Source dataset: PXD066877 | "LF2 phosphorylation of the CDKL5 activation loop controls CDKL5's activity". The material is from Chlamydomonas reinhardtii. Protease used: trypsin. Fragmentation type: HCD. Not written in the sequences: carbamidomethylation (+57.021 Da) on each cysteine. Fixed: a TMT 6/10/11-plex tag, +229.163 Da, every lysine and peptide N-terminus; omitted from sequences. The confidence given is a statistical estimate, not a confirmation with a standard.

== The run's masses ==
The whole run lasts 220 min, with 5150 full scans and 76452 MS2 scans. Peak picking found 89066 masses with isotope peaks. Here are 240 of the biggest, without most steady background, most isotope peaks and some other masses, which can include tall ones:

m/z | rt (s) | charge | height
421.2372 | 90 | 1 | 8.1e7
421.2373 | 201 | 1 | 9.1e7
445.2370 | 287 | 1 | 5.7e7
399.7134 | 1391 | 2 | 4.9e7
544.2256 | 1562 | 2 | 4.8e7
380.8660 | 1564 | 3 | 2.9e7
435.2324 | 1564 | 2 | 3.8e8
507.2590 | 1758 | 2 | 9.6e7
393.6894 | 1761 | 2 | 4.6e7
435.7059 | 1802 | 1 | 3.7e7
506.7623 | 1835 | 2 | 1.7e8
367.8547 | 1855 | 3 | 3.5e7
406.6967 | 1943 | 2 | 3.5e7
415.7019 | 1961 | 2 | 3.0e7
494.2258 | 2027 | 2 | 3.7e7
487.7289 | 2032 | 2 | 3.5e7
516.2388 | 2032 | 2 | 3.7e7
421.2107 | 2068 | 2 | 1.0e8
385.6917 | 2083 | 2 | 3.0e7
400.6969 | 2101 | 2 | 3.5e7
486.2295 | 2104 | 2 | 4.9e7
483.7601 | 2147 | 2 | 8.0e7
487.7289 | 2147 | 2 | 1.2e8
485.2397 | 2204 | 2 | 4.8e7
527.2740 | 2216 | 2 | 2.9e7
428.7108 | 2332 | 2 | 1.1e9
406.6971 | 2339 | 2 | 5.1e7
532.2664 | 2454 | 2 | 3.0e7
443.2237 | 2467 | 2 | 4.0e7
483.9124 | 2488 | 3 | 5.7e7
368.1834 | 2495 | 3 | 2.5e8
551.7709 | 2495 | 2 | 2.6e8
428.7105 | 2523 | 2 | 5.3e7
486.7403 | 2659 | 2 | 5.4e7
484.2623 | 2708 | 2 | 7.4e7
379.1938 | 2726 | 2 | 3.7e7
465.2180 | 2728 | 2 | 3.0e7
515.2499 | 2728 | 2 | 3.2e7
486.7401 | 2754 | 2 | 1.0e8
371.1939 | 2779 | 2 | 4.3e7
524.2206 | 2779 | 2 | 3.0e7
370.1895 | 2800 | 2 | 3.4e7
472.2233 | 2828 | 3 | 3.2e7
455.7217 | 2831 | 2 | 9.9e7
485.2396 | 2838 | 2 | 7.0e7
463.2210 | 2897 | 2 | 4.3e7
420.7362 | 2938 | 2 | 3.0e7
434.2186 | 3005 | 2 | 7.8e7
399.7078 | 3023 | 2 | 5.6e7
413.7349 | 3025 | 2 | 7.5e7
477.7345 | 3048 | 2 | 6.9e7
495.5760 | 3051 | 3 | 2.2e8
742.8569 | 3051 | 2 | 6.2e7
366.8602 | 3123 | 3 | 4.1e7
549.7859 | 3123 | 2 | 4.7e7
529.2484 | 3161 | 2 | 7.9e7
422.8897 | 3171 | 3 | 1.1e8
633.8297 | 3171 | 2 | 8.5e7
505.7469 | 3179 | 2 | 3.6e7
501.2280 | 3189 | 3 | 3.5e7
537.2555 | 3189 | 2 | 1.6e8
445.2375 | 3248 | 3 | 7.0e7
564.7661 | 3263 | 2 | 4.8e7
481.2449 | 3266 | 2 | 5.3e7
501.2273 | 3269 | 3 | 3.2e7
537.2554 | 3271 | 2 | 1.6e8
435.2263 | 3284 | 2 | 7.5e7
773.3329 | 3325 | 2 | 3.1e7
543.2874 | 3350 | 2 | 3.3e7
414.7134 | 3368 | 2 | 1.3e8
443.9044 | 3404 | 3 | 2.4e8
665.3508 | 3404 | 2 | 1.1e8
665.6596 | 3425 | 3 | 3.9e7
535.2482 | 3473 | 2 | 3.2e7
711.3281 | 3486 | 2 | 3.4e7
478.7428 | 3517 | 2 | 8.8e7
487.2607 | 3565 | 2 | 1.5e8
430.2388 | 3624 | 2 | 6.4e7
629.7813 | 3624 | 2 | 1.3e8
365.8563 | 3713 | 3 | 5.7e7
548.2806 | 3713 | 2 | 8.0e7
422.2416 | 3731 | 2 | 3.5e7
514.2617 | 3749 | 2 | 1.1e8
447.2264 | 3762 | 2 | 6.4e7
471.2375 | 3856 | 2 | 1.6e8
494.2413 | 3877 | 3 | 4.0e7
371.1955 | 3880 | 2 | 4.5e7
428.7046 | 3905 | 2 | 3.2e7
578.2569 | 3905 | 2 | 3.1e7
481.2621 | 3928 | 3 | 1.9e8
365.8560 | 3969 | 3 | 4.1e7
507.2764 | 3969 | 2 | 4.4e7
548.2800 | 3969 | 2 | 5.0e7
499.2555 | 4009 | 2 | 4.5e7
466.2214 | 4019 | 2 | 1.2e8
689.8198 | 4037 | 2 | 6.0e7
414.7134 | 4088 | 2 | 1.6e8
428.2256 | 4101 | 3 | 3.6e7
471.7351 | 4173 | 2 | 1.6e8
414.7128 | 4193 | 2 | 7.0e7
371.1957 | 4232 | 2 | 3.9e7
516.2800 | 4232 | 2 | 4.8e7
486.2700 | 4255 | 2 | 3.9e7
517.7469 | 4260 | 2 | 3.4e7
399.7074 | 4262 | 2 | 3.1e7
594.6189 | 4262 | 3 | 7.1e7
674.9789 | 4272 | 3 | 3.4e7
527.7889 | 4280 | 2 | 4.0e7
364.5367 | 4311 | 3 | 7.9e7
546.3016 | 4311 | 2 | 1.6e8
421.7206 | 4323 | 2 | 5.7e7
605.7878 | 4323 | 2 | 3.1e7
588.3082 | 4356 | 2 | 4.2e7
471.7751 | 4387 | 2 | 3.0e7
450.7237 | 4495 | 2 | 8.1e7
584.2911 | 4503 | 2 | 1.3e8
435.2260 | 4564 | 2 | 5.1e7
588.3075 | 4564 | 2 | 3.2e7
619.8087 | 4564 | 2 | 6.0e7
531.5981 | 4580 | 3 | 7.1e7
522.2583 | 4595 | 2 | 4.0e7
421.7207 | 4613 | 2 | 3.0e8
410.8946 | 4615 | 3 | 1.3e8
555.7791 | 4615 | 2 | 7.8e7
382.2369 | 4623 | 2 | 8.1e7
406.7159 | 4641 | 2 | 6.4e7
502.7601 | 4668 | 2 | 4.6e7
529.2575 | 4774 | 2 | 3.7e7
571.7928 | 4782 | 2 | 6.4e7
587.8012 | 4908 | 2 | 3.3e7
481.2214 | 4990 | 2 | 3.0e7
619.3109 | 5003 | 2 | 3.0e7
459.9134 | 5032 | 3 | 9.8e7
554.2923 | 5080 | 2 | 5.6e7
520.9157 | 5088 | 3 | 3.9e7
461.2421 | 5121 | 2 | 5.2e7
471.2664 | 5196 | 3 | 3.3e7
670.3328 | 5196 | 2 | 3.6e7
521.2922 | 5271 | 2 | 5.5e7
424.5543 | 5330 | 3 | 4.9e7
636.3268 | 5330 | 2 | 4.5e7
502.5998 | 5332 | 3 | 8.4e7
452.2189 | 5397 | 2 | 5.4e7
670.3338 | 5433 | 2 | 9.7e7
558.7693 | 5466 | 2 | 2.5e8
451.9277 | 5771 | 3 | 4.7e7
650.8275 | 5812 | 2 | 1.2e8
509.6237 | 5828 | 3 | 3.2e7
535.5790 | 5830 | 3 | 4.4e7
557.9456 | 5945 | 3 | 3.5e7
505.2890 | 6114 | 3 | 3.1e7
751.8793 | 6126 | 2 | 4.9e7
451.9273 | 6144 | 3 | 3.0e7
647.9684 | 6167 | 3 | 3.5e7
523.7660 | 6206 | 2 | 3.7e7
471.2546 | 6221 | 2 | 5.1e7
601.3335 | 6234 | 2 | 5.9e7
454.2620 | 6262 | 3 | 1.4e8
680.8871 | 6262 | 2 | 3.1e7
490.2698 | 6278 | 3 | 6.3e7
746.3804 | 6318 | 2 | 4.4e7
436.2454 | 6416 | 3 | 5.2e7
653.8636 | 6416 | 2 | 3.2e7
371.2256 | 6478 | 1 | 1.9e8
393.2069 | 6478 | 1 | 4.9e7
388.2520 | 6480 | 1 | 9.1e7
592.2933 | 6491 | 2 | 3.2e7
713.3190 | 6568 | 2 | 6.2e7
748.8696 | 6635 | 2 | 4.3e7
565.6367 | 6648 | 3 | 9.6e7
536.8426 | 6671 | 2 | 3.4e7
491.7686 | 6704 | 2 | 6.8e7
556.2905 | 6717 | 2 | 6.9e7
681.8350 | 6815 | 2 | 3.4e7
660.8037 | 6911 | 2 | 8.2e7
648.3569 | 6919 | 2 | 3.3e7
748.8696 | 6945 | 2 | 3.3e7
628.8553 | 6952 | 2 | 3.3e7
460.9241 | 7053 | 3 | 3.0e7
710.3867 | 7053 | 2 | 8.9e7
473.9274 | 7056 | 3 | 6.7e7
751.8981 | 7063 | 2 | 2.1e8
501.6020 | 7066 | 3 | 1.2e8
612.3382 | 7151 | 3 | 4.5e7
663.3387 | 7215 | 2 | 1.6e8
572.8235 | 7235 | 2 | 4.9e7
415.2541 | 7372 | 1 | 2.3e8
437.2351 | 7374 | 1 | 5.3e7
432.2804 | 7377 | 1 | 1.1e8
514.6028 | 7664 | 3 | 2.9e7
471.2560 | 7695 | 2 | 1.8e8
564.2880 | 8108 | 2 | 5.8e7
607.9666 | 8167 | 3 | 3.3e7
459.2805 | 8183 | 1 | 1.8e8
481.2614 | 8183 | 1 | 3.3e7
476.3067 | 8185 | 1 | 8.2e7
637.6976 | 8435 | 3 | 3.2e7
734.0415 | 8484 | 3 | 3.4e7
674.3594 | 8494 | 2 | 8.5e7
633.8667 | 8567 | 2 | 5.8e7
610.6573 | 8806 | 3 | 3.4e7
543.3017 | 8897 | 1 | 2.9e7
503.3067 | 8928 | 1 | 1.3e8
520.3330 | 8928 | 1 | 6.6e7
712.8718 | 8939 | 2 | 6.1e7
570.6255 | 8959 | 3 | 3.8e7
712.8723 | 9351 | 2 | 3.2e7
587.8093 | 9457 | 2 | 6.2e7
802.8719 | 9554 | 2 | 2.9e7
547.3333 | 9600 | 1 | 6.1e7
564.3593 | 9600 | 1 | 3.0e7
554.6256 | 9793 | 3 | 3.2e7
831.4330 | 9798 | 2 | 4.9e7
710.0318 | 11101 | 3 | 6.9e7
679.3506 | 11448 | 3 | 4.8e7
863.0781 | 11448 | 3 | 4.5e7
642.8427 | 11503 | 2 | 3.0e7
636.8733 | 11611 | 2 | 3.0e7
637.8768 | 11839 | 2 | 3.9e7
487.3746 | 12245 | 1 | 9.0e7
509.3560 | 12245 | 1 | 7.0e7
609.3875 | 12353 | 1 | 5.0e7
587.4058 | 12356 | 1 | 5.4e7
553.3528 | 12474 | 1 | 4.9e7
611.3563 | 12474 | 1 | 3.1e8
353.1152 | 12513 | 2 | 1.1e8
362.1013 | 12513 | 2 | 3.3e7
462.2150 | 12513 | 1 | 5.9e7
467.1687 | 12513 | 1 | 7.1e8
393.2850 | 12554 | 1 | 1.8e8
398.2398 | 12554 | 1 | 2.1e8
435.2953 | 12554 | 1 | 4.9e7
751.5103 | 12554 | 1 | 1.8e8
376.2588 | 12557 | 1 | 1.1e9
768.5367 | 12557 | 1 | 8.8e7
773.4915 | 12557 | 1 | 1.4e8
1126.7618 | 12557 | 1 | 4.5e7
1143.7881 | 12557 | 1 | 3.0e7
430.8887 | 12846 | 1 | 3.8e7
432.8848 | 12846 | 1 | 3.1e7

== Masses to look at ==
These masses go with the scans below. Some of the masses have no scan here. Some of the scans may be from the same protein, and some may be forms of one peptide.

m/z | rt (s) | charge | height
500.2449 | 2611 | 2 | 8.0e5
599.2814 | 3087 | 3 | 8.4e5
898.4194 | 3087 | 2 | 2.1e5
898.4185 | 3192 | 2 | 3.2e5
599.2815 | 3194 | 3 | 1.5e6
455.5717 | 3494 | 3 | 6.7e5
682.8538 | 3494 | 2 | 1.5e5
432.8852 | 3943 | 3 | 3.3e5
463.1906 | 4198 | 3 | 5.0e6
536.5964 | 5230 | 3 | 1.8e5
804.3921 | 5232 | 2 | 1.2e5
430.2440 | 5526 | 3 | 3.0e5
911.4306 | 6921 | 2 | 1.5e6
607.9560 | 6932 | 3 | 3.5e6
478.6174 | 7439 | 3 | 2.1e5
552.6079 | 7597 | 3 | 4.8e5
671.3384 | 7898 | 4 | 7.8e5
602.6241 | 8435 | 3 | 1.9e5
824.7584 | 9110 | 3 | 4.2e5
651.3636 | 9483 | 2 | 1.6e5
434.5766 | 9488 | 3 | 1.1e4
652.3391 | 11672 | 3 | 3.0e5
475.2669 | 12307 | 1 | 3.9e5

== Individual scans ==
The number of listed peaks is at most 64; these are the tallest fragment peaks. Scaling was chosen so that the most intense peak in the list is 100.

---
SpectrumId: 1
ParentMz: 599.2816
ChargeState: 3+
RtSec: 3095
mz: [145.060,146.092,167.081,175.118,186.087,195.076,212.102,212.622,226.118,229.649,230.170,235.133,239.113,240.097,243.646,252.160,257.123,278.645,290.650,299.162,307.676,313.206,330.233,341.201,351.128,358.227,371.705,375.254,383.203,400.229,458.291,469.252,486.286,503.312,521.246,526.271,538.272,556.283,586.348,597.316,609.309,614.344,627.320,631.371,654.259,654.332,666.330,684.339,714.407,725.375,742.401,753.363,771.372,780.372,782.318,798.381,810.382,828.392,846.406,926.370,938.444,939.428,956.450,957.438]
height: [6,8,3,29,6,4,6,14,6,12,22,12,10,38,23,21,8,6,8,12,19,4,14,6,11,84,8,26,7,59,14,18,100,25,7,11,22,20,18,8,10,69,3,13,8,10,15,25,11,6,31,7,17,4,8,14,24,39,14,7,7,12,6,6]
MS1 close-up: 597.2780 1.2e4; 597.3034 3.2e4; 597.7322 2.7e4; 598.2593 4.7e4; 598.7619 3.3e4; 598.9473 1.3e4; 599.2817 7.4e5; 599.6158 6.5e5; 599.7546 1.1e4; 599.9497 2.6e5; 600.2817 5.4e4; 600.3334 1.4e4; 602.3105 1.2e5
Matched peaks:
145.060  int GS
175.118  y1
186.087  int QG
226.118  int PQ
230.170  cleaved tag
257.123  int QQ
278.645  y5-H3PO4++
330.233  a1
358.227  b1
383.203  y3-NH3
400.229  y3
458.291  a2
486.286  b2
556.283  y5-H3PO4
586.348  a3
597.316  b3-NH3
614.344  b3
627.320  y6-H3PO4
654.259  y5
684.339  y7-H3PO4
714.407  a4
725.375  b4-NH3
742.401  b4
771.372  y8-H3PO4
782.318  y7
828.392  y9-H3PO4
926.370  y9
956.450  y10-H3PO4
Interpretation: QQQQQGSGASS[+79.9663]PQR, probability 98%
Source protein: Alpha-tubulin N-acetyltransferase (CHLRE_07g345150v5, A0A2K3DKX5)

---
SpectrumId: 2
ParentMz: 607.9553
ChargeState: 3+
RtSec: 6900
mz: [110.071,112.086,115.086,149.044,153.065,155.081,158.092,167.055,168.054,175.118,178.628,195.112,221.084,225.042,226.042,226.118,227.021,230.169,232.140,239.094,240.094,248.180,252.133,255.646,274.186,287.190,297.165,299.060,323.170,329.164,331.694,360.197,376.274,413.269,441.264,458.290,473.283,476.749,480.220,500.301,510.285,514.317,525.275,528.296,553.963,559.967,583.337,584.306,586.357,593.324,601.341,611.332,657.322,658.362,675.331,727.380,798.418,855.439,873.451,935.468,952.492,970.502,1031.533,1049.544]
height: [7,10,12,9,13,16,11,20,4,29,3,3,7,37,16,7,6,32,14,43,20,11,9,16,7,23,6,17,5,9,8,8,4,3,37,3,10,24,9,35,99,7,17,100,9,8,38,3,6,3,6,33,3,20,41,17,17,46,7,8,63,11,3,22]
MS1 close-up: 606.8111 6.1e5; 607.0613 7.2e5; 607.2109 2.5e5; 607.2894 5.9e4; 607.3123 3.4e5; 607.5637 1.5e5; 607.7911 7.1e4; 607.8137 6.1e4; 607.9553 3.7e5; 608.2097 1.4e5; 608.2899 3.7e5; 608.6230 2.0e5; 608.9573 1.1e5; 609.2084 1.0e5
Matched peaks:
112.086  Imm-R-NH3
155.081  int PG
158.092  y1-NH3
175.118  y1
195.112  int PP
226.118  int PGA
230.169  cleaved tag
232.140  y2
252.133  int PPG
287.190  b1
323.170  int PPGA
360.197  y3
413.269  a3
441.264  b3
473.283  y4
476.749  y10-H3PO4++
500.301  a4
510.285  b4-H2O
525.275  y11-H3PO4++
528.296  b4
601.341  y5
611.332  b5-CH4SO
657.322  b5-H2O
658.362  y6
675.331  b5
727.380  y7-H3PO4
798.418  y8-H3PO4
855.439  y9-H3PO4
952.492  y10-H3PO4
1049.544  y11-H3PO4
Interpretation: GPGSM[+15.9949]PPGAS[+79.9663]GQLQGR, probability 99%
Source protein: Alpha-tubulin N-acetyltransferase (CHLRE_07g345150v5, A0A2K3DKX5)

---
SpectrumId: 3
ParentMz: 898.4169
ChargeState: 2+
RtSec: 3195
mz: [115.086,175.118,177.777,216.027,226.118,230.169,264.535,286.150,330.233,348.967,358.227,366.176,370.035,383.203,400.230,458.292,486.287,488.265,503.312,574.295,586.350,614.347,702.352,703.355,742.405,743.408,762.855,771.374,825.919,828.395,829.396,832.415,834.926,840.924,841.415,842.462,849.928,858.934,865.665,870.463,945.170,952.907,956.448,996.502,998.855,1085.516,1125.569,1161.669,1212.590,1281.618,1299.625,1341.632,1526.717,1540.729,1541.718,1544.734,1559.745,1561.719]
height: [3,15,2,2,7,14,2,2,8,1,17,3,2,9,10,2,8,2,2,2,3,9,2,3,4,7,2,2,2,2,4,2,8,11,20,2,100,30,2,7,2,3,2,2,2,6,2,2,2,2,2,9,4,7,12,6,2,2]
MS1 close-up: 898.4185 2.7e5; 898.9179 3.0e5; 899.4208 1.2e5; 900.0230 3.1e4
Same neutral mass as scan 1, in a different charge state, but 2 min later. A modification may sit on another residue here, which would move the fragments between the two sites. Recurring here: scan 1's b1, b2, b3, b4, y1 and y3.
Matched peaks:
175.118  y1
230.169  cleaved tag
286.150  y2-NH3
330.233  a1
358.227  b1
383.203  y3-NH3
400.230  y3
458.292  a2
486.287  b2
574.295  y5
586.350  a3
614.347  b3
702.352  y7
742.405  b4
771.374  y8-H3PO4
828.395  y9-H3PO4
870.463  b5
956.448  y10-H3PO4
996.502  b7-H3PO4
Interpretation: QQQQQGS[+79.9663]GASSPQR, probability 99%
Source protein: Alpha-tubulin N-acetyltransferase (CHLRE_07g345150v5, A0A2K3DKX5)

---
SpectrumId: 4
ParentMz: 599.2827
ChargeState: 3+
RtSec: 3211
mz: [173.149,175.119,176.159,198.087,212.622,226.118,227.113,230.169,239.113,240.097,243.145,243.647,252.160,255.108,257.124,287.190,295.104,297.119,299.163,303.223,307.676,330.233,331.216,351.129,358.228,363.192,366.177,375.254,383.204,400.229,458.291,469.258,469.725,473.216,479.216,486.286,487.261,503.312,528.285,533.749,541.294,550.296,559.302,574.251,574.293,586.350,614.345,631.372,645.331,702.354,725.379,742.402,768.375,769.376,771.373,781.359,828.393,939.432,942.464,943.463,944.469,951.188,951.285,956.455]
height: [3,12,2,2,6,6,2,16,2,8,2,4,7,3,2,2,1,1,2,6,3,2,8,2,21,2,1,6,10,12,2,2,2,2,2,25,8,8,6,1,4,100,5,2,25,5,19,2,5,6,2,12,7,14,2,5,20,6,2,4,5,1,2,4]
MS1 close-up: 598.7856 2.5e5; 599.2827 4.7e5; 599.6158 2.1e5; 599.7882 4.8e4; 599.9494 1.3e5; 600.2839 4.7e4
Same precursor as scan 1, but 2 min later. A modification may sit on another residue here, which would move the fragments between the two sites. Recurring here: scan 1's b1, b2, b3, b4, y1 and y3.
Matched peaks:
175.119  y1
226.118  int PQ
230.169  cleaved tag
257.124  int QQ
330.233  a1
358.228  b1
383.204  y3-NH3
400.229  y3
458.291  a2
469.258  b2-NH3
486.286  b2
487.261  y4
574.293  y5
586.350  a3
614.345  b3
645.331  y6
702.354  y7
725.379  b4-NH3
742.402  b4
771.373  y8-H3PO4
828.393  y9-H3PO4
956.455  y10-H3PO4
Interpretation: QQQQQGS[+79.9663]GASSPQR, probability 99%
Source protein: Alpha-tubulin N-acetyltransferase (CHLRE_07g345150v5, A0A2K3DKX5)

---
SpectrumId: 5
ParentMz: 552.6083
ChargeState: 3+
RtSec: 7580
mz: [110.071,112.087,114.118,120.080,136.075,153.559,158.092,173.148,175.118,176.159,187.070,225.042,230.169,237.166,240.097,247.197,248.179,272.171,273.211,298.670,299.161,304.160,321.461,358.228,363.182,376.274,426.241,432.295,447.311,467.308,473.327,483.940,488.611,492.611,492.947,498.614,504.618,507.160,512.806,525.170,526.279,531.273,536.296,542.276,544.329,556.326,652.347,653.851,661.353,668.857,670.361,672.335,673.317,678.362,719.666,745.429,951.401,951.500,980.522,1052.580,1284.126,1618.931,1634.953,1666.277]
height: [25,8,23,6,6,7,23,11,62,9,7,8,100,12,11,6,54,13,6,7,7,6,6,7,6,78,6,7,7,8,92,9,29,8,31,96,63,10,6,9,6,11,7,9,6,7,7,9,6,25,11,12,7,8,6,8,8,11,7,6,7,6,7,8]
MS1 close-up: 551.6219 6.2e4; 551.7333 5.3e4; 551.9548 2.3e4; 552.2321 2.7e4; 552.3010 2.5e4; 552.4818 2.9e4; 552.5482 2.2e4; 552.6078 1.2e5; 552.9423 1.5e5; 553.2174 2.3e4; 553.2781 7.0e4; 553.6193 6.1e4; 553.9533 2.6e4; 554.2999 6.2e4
Matched peaks: none made
Interpretation: unknown

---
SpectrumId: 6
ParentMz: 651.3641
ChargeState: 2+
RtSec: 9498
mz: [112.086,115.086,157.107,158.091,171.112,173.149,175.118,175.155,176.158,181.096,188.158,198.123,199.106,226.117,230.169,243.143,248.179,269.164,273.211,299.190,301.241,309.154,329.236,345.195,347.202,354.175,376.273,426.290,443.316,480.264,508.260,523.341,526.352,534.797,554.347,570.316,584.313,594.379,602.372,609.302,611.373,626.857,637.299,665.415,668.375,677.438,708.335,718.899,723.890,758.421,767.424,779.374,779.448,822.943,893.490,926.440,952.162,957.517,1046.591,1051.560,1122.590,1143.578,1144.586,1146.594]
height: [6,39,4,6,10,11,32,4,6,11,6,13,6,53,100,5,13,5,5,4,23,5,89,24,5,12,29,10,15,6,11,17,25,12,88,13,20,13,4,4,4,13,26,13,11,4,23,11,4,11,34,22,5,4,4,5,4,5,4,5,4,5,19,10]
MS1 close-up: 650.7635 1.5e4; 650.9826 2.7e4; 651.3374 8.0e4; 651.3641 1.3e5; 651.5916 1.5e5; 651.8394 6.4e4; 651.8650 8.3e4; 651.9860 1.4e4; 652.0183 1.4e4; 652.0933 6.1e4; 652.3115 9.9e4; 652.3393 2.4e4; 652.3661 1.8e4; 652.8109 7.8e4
Matched peaks:
230.169  cleaved tag
345.195  b1
376.273  y1
480.264  a2
508.260  b2
523.341  y2
594.379  y3
609.302  a3
637.299  b3
665.415  y4
708.335  b4
779.374  b5
926.440  b6
957.517  y6
Interpretation: DYEAAFK, probability 99%
Source protein: Uncharacterized protein (CHLRE_12g511050v5, A8IKR9)

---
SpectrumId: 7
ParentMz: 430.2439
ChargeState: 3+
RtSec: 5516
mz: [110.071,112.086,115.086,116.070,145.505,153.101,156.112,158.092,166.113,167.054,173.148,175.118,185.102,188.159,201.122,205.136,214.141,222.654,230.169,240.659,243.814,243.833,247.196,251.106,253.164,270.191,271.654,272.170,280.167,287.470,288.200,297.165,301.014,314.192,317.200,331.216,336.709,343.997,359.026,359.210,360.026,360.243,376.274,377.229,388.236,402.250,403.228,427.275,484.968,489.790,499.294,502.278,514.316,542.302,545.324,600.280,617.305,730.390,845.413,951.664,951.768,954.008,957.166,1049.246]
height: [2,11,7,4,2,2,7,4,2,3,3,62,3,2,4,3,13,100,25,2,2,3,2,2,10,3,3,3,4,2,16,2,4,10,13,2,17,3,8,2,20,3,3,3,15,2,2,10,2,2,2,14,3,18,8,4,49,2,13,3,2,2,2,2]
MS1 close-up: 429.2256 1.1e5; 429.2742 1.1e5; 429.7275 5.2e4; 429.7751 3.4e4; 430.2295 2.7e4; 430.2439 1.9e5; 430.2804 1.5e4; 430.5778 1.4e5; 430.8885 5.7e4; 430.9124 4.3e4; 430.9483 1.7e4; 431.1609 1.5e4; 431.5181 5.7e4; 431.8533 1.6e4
Matched peaks:
112.086  Imm-R-NH3
158.092  y1-NH3
166.113  y2++
175.118  y1
214.141  y3-NH3++
222.654  y3++
230.169  cleaved tag
270.191  int IR
271.654  y4-NH3++
280.167  y4++
314.192  y2-NH3
317.200  b1
331.216  y2
336.709  y5++
360.243  a2
388.236  b2
427.275  y3-NH3
502.278  b3
542.302  y4-NH3
600.280  b4-NH3
617.305  b4
730.390  b5
845.413  b6
Interpretation: SANDIDIRR, probability 99%
Source protein: Uncharacterized protein (CHLRE_12g511050v5, A8IKR9)

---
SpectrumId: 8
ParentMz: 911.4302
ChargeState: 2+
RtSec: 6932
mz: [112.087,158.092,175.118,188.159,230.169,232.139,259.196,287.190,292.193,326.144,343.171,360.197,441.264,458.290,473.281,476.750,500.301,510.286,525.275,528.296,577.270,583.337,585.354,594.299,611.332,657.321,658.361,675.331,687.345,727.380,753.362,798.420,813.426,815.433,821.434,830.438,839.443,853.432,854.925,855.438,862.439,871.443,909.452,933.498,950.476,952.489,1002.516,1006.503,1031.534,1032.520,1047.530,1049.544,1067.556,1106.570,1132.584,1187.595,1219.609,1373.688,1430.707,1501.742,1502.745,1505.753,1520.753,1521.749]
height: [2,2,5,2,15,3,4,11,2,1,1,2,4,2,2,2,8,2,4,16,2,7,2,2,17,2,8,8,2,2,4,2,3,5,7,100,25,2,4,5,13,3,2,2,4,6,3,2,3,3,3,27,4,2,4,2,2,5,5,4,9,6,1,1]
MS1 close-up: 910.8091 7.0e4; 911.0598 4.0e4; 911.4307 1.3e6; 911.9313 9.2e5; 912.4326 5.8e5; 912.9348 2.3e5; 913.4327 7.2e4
Same neutral mass as scan 2, in a different charge state. Recurring here: scan 2's b3, b4, b5, y1, y2, y3, y4 and y6.
Matched peaks:
112.087  Imm-R-NH3
158.092  y1-NH3
175.118  y1
230.169  cleaved tag
232.139  y2
259.196  a1
287.190  b1
343.171  y3-NH3
360.197  y3
441.264  b3
473.281  y4
476.750  y10-H3PO4++
500.301  a4
510.286  b4-H2O
525.275  y11-H3PO4++
528.296  b4
611.332  b5-CH4SO
657.321  b5-H2O
658.361  y6
675.331  b5
727.380  y7-H3PO4
798.420  y8-H3PO4
855.438  y9-H3PO4
862.439  precursor-H3PO4++
933.498  b9-CH4SO
952.489  y10-H3PO4
1049.544  y11-H3PO4
Interpretation: GPGSM[+15.9949]PPGAS[+79.9663]GQLQGR, probability 99%
Source protein: Alpha-tubulin N-acetyltransferase (CHLRE_07g345150v5, A0A2K3DKX5)

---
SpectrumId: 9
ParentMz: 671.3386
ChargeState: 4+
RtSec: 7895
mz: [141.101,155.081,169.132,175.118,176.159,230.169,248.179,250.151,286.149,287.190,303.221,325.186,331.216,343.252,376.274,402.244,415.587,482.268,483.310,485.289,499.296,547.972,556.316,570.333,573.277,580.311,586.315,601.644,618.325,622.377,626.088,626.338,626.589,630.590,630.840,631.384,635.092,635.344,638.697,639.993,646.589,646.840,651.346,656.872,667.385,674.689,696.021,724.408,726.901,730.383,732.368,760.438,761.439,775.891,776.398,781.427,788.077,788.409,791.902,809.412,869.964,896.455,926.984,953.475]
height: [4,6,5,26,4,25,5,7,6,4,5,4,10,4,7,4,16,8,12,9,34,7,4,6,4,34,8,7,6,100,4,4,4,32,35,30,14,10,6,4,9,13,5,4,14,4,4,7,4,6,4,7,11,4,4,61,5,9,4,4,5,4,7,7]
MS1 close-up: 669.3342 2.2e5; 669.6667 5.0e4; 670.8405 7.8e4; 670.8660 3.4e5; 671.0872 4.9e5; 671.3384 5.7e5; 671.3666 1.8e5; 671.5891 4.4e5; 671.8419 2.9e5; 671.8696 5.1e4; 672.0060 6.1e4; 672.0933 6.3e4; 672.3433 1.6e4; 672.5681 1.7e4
Matched peaks:
175.118  y1
230.169  cleaved tag
250.151  y4++
286.149  y2-NH3
303.221  a1
325.186  int PVQ
331.216  b1
402.244  y3
482.268  y4-NH3
485.289  b5-H3PO4++
499.296  y4
570.333  y5
646.589  precursor-H3PO4++++
646.840  precursor-H3PO4++++ 13C
667.385  y6
724.408  y7
781.427  y8
896.455  y9
953.475  y10
Interpretation: TPS[+79.9663]KDRFGM[+15.9949]GPGN[+0.9840]GGPAPVQR via the M+1 peak, probability 90%
Source protein: Alpha-tubulin N-acetyltransferase (CHLRE_07g345150v5, A0A2K3DKX5)

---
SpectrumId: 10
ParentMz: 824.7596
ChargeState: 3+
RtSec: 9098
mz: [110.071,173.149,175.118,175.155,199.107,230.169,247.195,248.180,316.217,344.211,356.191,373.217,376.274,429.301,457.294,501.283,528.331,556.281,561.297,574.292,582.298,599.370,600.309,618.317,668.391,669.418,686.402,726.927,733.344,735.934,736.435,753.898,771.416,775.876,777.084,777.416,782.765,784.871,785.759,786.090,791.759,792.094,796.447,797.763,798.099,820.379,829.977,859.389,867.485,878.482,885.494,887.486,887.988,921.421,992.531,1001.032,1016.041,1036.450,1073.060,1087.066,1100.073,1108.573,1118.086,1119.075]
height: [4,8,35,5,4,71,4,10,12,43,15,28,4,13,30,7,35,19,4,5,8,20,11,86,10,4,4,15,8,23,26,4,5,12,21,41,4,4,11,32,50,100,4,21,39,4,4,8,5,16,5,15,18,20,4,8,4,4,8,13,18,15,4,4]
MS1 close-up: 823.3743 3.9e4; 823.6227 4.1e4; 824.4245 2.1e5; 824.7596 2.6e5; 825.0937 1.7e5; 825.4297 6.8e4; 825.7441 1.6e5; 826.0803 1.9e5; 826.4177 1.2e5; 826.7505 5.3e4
Matched peaks: none made
Interpretation: no confident match

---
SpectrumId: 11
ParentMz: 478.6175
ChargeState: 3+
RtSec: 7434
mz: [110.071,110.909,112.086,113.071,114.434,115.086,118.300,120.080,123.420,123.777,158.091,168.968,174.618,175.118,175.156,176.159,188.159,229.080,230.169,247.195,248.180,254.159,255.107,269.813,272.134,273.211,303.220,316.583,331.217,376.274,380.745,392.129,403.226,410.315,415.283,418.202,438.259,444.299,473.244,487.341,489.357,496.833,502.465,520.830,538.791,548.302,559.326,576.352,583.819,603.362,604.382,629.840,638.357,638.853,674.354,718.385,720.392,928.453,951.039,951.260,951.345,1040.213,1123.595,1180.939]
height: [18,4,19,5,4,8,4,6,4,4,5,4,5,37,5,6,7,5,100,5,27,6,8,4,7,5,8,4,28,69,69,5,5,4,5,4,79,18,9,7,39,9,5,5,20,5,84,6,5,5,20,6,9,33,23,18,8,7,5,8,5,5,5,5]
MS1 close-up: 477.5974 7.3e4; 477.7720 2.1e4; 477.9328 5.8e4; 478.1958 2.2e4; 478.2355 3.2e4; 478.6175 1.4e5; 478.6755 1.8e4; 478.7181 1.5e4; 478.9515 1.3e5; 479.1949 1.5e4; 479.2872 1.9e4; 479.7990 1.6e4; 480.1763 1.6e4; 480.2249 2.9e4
Matched peaks:
112.086  Imm-R-NH3
230.169  cleaved tag
272.134  int DR
303.220  a1
331.217  b1
376.274  y1
380.745  y4++
438.259  y5++
444.299  b2
473.244  b6++
489.357  y2
559.326  b3
604.382  y3
674.354  b4
928.453  b6-NH3
Interpretation: TLDDRDLK, probability 99%
Source protein: Uncharacterized protein (CHLRE_12g511050v5, A8IKR9)

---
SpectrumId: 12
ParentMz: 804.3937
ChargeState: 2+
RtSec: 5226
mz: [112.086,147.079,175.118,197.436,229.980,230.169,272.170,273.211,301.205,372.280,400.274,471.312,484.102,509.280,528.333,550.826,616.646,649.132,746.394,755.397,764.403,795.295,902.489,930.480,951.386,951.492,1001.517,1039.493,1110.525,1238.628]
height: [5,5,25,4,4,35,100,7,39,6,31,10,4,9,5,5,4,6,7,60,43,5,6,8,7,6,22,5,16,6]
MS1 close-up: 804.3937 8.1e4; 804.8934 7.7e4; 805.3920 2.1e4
Matched peaks:
112.086  Imm-R-NH3
175.118  y1
230.169  cleaved tag
272.170  y2
273.211  a1
301.205  b1
372.280  a2
400.274  b2
471.312  b3
509.280  y5-H3PO4
528.333  b4
755.397  precursor-H3PO4++
902.489  a10
930.480  b10
1001.517  b11
1039.493  y13-H3PO4
1110.525  y14-H3PO4
1238.628  b14-H3PO4
Interpretation: AVAGGGGGSSAPGT[+79.9663]PR, probability 90%
Source protein: MYND-type domain-containing protein (CHLRE_17g729550v5, A0A2K3CQV2)

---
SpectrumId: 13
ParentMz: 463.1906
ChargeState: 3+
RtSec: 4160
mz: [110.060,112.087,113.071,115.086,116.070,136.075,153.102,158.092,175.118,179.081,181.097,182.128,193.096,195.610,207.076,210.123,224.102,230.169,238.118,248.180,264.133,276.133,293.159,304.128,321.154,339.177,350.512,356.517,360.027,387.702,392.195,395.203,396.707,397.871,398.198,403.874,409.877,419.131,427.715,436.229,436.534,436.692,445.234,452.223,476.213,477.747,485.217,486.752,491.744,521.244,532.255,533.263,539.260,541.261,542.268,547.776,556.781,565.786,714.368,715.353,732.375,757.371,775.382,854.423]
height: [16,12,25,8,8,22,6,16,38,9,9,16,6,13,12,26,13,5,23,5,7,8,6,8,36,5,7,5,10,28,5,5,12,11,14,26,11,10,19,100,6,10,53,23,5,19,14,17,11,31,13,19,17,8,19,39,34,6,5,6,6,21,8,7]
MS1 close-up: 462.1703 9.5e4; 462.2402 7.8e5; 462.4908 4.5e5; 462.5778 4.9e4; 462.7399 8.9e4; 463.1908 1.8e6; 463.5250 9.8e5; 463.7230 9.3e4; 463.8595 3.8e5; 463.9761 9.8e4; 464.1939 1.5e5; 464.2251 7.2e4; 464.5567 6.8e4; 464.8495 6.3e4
Matched peaks: none made
Interpretation: no peptide assigned

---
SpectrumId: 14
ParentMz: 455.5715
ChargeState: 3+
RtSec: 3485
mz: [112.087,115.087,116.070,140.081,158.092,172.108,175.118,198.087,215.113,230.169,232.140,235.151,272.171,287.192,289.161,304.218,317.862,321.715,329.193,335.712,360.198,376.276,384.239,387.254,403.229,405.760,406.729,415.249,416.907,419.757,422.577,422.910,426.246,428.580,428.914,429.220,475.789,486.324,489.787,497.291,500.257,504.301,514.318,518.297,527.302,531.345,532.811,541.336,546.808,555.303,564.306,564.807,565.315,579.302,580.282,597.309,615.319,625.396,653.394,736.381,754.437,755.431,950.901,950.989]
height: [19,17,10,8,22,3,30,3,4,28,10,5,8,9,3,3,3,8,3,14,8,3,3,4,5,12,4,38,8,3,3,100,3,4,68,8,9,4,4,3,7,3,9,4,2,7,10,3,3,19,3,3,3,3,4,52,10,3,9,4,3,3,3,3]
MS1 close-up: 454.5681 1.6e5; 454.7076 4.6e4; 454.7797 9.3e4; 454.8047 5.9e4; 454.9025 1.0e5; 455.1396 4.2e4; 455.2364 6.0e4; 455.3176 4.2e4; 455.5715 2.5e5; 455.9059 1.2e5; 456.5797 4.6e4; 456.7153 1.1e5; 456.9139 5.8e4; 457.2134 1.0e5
Matched peaks:
112.087  Imm-R-NH3
158.092  y1-NH3
175.118  y1
215.113  y2-NH3
230.169  cleaved tag
232.140  y2
287.192  b1
289.161  y3
335.712  b4++
360.198  y4
384.239  b5++
387.254  a2
415.249  b2
419.757  b6++
422.910  precursor-H3PO4+++
429.220  y5-H3PO4
486.324  a3
489.787  b8-H3PO4++
497.291  b3-NH3
500.257  y6-H3PO4
514.318  b3
518.297  b9-H3PO4++
546.808  b10-H3PO4++
597.309  y7-H3PO4
653.394  b4-NH3
Interpretation: GQVRPAS[+79.9663]AGGR, probability 99%
Source protein: MYND-type domain-containing protein (CHLRE_17g729550v5, A0A2K3CQV2)

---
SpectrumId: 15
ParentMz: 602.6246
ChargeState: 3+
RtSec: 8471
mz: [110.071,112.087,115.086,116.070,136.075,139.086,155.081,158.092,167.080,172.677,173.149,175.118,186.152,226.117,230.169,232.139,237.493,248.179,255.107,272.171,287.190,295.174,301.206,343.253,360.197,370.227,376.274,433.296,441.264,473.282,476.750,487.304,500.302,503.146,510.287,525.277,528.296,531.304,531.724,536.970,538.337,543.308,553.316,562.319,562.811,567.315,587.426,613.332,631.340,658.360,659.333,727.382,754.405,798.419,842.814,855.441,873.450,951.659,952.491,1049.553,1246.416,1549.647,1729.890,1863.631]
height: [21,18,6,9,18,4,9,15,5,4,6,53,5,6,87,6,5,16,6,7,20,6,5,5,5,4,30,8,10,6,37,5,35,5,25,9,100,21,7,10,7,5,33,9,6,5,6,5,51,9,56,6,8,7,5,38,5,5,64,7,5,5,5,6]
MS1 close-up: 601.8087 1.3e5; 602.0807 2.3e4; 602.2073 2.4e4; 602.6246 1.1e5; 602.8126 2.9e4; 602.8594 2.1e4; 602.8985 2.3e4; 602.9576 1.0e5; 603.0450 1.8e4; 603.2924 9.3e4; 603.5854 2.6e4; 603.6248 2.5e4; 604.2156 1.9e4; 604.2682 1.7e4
Compared with scan 2, the neutral mass is about 15.99 Da lighter. Shared peaks include scan 2's b1, b3, b4, y1, y2, y3, y4 and y6. Moved by the same mass: scan 2's b5 to 659.333.
Matched peaks:
112.087  Imm-R-NH3
155.081  int PG
158.092  y1-NH3
175.118  y1
226.117  int PGA
230.169  cleaved tag
232.139  y2
287.190  b1
360.197  y3
441.264  b3
473.282  y4
476.750  y10-H3PO4++
500.302  a4
510.287  b4-H2O
525.277  y11-H3PO4++
528.296  b4
631.340  a5
658.360  y6
659.333  b5
727.382  y7-H3PO4
798.419  y8-H3PO4
855.441  y9-H3PO4
952.491  y10-H3PO4
1049.553  y11-H3PO4
Interpretation: GPGSMPPGAS[+79.9663]GQLQGR, probability 99%
Source protein: Alpha-tubulin N-acetyltransferase (CHLRE_07g345150v5, A0A2K3DKX5)

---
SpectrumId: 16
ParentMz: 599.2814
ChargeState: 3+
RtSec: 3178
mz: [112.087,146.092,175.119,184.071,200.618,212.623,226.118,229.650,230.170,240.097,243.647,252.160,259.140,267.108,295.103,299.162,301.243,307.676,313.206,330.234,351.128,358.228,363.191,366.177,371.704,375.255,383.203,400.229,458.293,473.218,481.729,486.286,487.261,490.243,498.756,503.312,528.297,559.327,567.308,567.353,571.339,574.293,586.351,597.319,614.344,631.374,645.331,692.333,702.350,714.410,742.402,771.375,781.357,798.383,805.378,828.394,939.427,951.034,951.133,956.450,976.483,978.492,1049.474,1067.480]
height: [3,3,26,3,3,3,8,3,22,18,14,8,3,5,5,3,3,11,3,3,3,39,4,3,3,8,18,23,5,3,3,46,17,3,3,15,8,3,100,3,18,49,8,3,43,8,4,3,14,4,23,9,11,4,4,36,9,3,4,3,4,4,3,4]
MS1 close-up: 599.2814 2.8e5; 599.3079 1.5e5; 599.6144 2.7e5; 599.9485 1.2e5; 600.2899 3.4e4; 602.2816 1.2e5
The same precursor as scan 1. A modification may sit on another residue here, which would move the fragments between the two sites. The peaks in common include that scan's b1, b2, b3, b4, y1 and y3.
Matched peaks:
112.087  Imm-R-NH3
175.119  y1
200.618  y3++
226.118  int PQ
230.170  cleaved tag
330.234  a1
358.228  b1
383.203  y3-NH3
400.229  y3
458.293  a2
486.286  b2
487.261  y4
574.293  y5
586.351  a3
597.319  b3-NH3
614.344  b3
645.331  y6
702.350  y7
714.410  a4
742.402  b4
771.375  y8-H3PO4
828.394  y9-H3PO4
956.450  y10-H3PO4
Interpretation: QQQQQGS[+79.9663]GASSPQR, probability 99%
Source protein: Alpha-tubulin N-acetyltransferase (CHLRE_07g345150v5, A0A2K3DKX5)

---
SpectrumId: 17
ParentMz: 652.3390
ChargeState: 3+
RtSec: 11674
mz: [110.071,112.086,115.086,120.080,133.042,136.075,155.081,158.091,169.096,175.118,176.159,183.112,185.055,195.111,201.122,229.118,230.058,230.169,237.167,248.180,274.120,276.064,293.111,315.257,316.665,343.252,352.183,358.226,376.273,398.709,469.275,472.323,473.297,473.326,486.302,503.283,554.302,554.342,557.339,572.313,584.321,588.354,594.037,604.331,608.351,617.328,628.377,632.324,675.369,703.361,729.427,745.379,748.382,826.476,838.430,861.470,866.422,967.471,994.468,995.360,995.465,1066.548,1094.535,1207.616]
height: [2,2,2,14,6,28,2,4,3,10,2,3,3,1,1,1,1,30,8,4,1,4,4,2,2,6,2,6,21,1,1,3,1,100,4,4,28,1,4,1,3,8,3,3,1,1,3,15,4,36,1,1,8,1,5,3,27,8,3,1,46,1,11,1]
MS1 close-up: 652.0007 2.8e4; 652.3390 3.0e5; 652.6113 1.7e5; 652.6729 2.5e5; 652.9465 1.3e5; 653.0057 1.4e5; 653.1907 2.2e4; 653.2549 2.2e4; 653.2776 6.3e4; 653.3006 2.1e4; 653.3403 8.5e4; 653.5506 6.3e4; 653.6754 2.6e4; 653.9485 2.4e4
Matched peaks:
133.042  Imm-C(cam)
136.075  Imm-Y
201.122  int EV-CO
229.118  int EV
230.169  cleaved tag
237.167  y2++
274.120  int LC
276.064  int CD
293.111  int YE
315.257  a1
343.252  b1
376.273  y1
473.326  y2
503.283  b2
588.354  y3
604.331  a3
632.324  b3
675.369  a4
703.361  b4
748.382  y4
838.430  a5
861.470  y5
866.422  b5
967.471  a6
995.465  b6
1094.535  b7
1207.616  b8
Interpretation: ICEAYEVLCDPK, probability 99%
Source protein: Uncharacterized protein (CHLRE_12g511050v5, A8IKR9)

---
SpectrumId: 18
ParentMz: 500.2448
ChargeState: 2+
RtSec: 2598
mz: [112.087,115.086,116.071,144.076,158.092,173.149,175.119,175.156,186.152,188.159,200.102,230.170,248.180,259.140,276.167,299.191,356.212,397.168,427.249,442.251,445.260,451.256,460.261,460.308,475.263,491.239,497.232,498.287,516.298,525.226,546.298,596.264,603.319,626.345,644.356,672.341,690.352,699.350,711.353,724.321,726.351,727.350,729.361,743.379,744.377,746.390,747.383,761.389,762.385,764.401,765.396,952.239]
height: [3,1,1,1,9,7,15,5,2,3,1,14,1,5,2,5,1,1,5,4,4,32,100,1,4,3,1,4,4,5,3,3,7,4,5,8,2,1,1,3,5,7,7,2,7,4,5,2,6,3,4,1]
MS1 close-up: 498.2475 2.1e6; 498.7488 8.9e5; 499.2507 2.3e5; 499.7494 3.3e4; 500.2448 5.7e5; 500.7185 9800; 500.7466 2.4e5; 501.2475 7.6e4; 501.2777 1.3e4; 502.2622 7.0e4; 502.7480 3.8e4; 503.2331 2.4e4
Matched peaks:
112.087  Imm-R-NH3
158.092  y1-NH3
175.119  y1
200.102  int GAA
230.170  cleaved tag
259.140  y2-NH3
276.167  y2
356.212  b2-H3PO4
397.168  b1
427.249  b3-H3PO4
451.256  precursor-H3PO4++
475.263  y4
491.239  precursor-H2O++
497.232  a3
498.287  b4-H3PO4
525.226  b3
546.298  y5
596.264  b4
603.319  y6
626.345  b5-H3PO4
724.321  b5
Interpretation: S[+79.9663]GAAQTR, probability 95%
Source protein: Alpha-tubulin N-acetyltransferase (CHLRE_07g345150v5, A0A2K3DKX5)

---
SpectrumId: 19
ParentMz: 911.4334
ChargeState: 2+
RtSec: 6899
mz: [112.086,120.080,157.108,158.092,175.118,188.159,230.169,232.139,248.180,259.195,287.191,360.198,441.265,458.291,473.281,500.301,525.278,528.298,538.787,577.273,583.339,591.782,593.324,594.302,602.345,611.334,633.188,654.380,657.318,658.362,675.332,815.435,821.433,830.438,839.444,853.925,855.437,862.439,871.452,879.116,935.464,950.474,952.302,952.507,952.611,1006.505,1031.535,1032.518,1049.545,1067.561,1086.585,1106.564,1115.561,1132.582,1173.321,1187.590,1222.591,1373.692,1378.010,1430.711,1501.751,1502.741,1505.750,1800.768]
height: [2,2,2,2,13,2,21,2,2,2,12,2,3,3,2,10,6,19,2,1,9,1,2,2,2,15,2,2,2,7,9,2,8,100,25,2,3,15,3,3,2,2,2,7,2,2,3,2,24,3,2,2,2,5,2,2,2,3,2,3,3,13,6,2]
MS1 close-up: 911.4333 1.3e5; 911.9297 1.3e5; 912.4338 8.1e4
Same precursor as scan 8. The peaks in common include that scan's b3, b4, b5, y1, y2, y3, y4 and y6.
Matched peaks:
112.086  Imm-R-NH3
157.108  y1-H2O
158.092  y1-NH3
175.118  y1
230.169  cleaved tag
232.139  y2
259.195  a1
287.191  b1
360.198  y3
441.265  b3
473.281  y4
500.301  a4
525.278  y11-H3PO4++
528.298  b4
611.334  b5-CH4SO
657.318  b5-H2O
658.362  y6
675.332  b5
855.437  y9-H3PO4
862.439  precursor-H3PO4++
1049.545  y11-H3PO4
Interpretation: GPGSM[+15.9949]PPGAS[+79.9663]GQLQGR, probability 99%
Source protein: Alpha-tubulin N-acetyltransferase (CHLRE_07g345150v5, A0A2K3DKX5)

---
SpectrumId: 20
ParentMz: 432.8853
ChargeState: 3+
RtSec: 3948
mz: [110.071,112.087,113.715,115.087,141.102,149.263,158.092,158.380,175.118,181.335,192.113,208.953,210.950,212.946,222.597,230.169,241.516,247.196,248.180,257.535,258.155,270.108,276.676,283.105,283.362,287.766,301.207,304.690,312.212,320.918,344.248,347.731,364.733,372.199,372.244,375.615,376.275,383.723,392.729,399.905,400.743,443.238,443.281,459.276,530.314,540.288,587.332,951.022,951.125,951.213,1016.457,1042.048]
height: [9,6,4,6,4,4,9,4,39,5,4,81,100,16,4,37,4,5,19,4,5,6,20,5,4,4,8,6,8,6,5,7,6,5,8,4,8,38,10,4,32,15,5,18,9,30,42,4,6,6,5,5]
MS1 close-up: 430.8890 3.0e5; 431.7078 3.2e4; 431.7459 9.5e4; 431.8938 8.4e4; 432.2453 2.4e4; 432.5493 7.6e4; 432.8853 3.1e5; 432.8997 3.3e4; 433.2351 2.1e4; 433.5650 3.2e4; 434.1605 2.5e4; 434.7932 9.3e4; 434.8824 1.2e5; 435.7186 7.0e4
Matched peaks: none made
Interpretation: none found

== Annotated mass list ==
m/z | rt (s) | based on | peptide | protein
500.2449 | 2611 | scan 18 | S[+79.9663]GAAQTR | Alpha-tubulin N-acetyltransferase (A0A2K3DKX5)
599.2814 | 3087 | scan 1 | QQQQQGSGASS[+79.9663]PQR | Alpha-tubulin N-acetyltransferase (A0A2K3DKX5)
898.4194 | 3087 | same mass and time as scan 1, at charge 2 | QQQQQGSGASS[+79.9663]PQR | Alpha-tubulin N-acetyltransferase (A0A2K3DKX5)
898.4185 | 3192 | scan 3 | QQQQQGS[+79.9663]GASSPQR | Alpha-tubulin N-acetyltransferase (A0A2K3DKX5)
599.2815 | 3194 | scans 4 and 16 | QQQQQGS[+79.9663]GASSPQR | Alpha-tubulin N-acetyltransferase (A0A2K3DKX5)
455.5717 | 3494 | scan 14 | GQVRPAS[+79.9663]AGGR | MYND-type domain-containing protein (A0A2K3CQV2)
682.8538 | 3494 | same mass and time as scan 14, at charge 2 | GQVRPAS[+79.9663]AGGR | MYND-type domain-containing protein (A0A2K3CQV2)
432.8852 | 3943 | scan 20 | unknown | -
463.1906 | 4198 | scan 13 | unknown | -
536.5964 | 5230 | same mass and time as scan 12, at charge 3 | AVAGGGGGSSAPGT[+79.9663]PR | MYND-type domain-containing protein (A0A2K3CQV2)
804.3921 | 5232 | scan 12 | AVAGGGGGSSAPGT[+79.9663]PR | MYND-type domain-containing protein (A0A2K3CQV2)
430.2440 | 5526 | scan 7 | SANDIDIRR | Uncharacterized protein (A8IKR9)
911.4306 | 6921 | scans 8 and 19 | GPGSM[+15.9949]PPGAS[+79.9663]GQLQGR | Alpha-tubulin N-acetyltransferase (A0A2K3DKX5)
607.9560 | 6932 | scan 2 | GPGSM[+15.9949]PPGAS[+79.9663]GQLQGR | Alpha-tubulin N-acetyltransferase (A0A2K3DKX5)
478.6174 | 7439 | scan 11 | TLDDRDLK | Uncharacterized protein (A8IKR9)
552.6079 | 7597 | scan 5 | unknown | -
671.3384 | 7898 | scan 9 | TPS[+79.9663]KDRFGM[+15.9949]GPGN[+0.9840]GGPAPVQR via the M+1 peak | Alpha-tubulin N-acetyltransferase (A0A2K3DKX5)
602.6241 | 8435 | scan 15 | GPGSMPPGAS[+79.9663]GQLQGR | Alpha-tubulin N-acetyltransferase (A0A2K3DKX5)
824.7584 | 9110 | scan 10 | unknown | -
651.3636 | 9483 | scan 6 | DYEAAFK | Uncharacterized protein (A8IKR9)
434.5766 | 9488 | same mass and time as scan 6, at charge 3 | DYEAAFK | Uncharacterized protein (A8IKR9)
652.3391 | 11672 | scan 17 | ICEAYEVLCDPK | Uncharacterized protein (A8IKR9)
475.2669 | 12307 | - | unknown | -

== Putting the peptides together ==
- Scans 1, 2, 3, 4, 8, 9, 15, 16, 18 and 19: 4 peptides of Alpha-tubulin N-acetyltransferase (CHLRE_07g345150v5, A0A2K3DKX5). These scans cover residues 192-207, 330-343, 446-466 and 487-493 of its 639 residues.
- Scans 6, 7, 11 and 17: 4 peptides of Uncharacterized protein (CHLRE_12g511050v5, A8IKR9). These scans cover residues 16-24, 50-61, 247-254 and 328-334 of its 346 residues.
- Scans 12 and 14: 2 peptides of MYND-type domain-containing protein (CHLRE_17g729550v5, A0A2K3CQV2). These scans cover residues 312-327 and 366-376 of its 515 residues.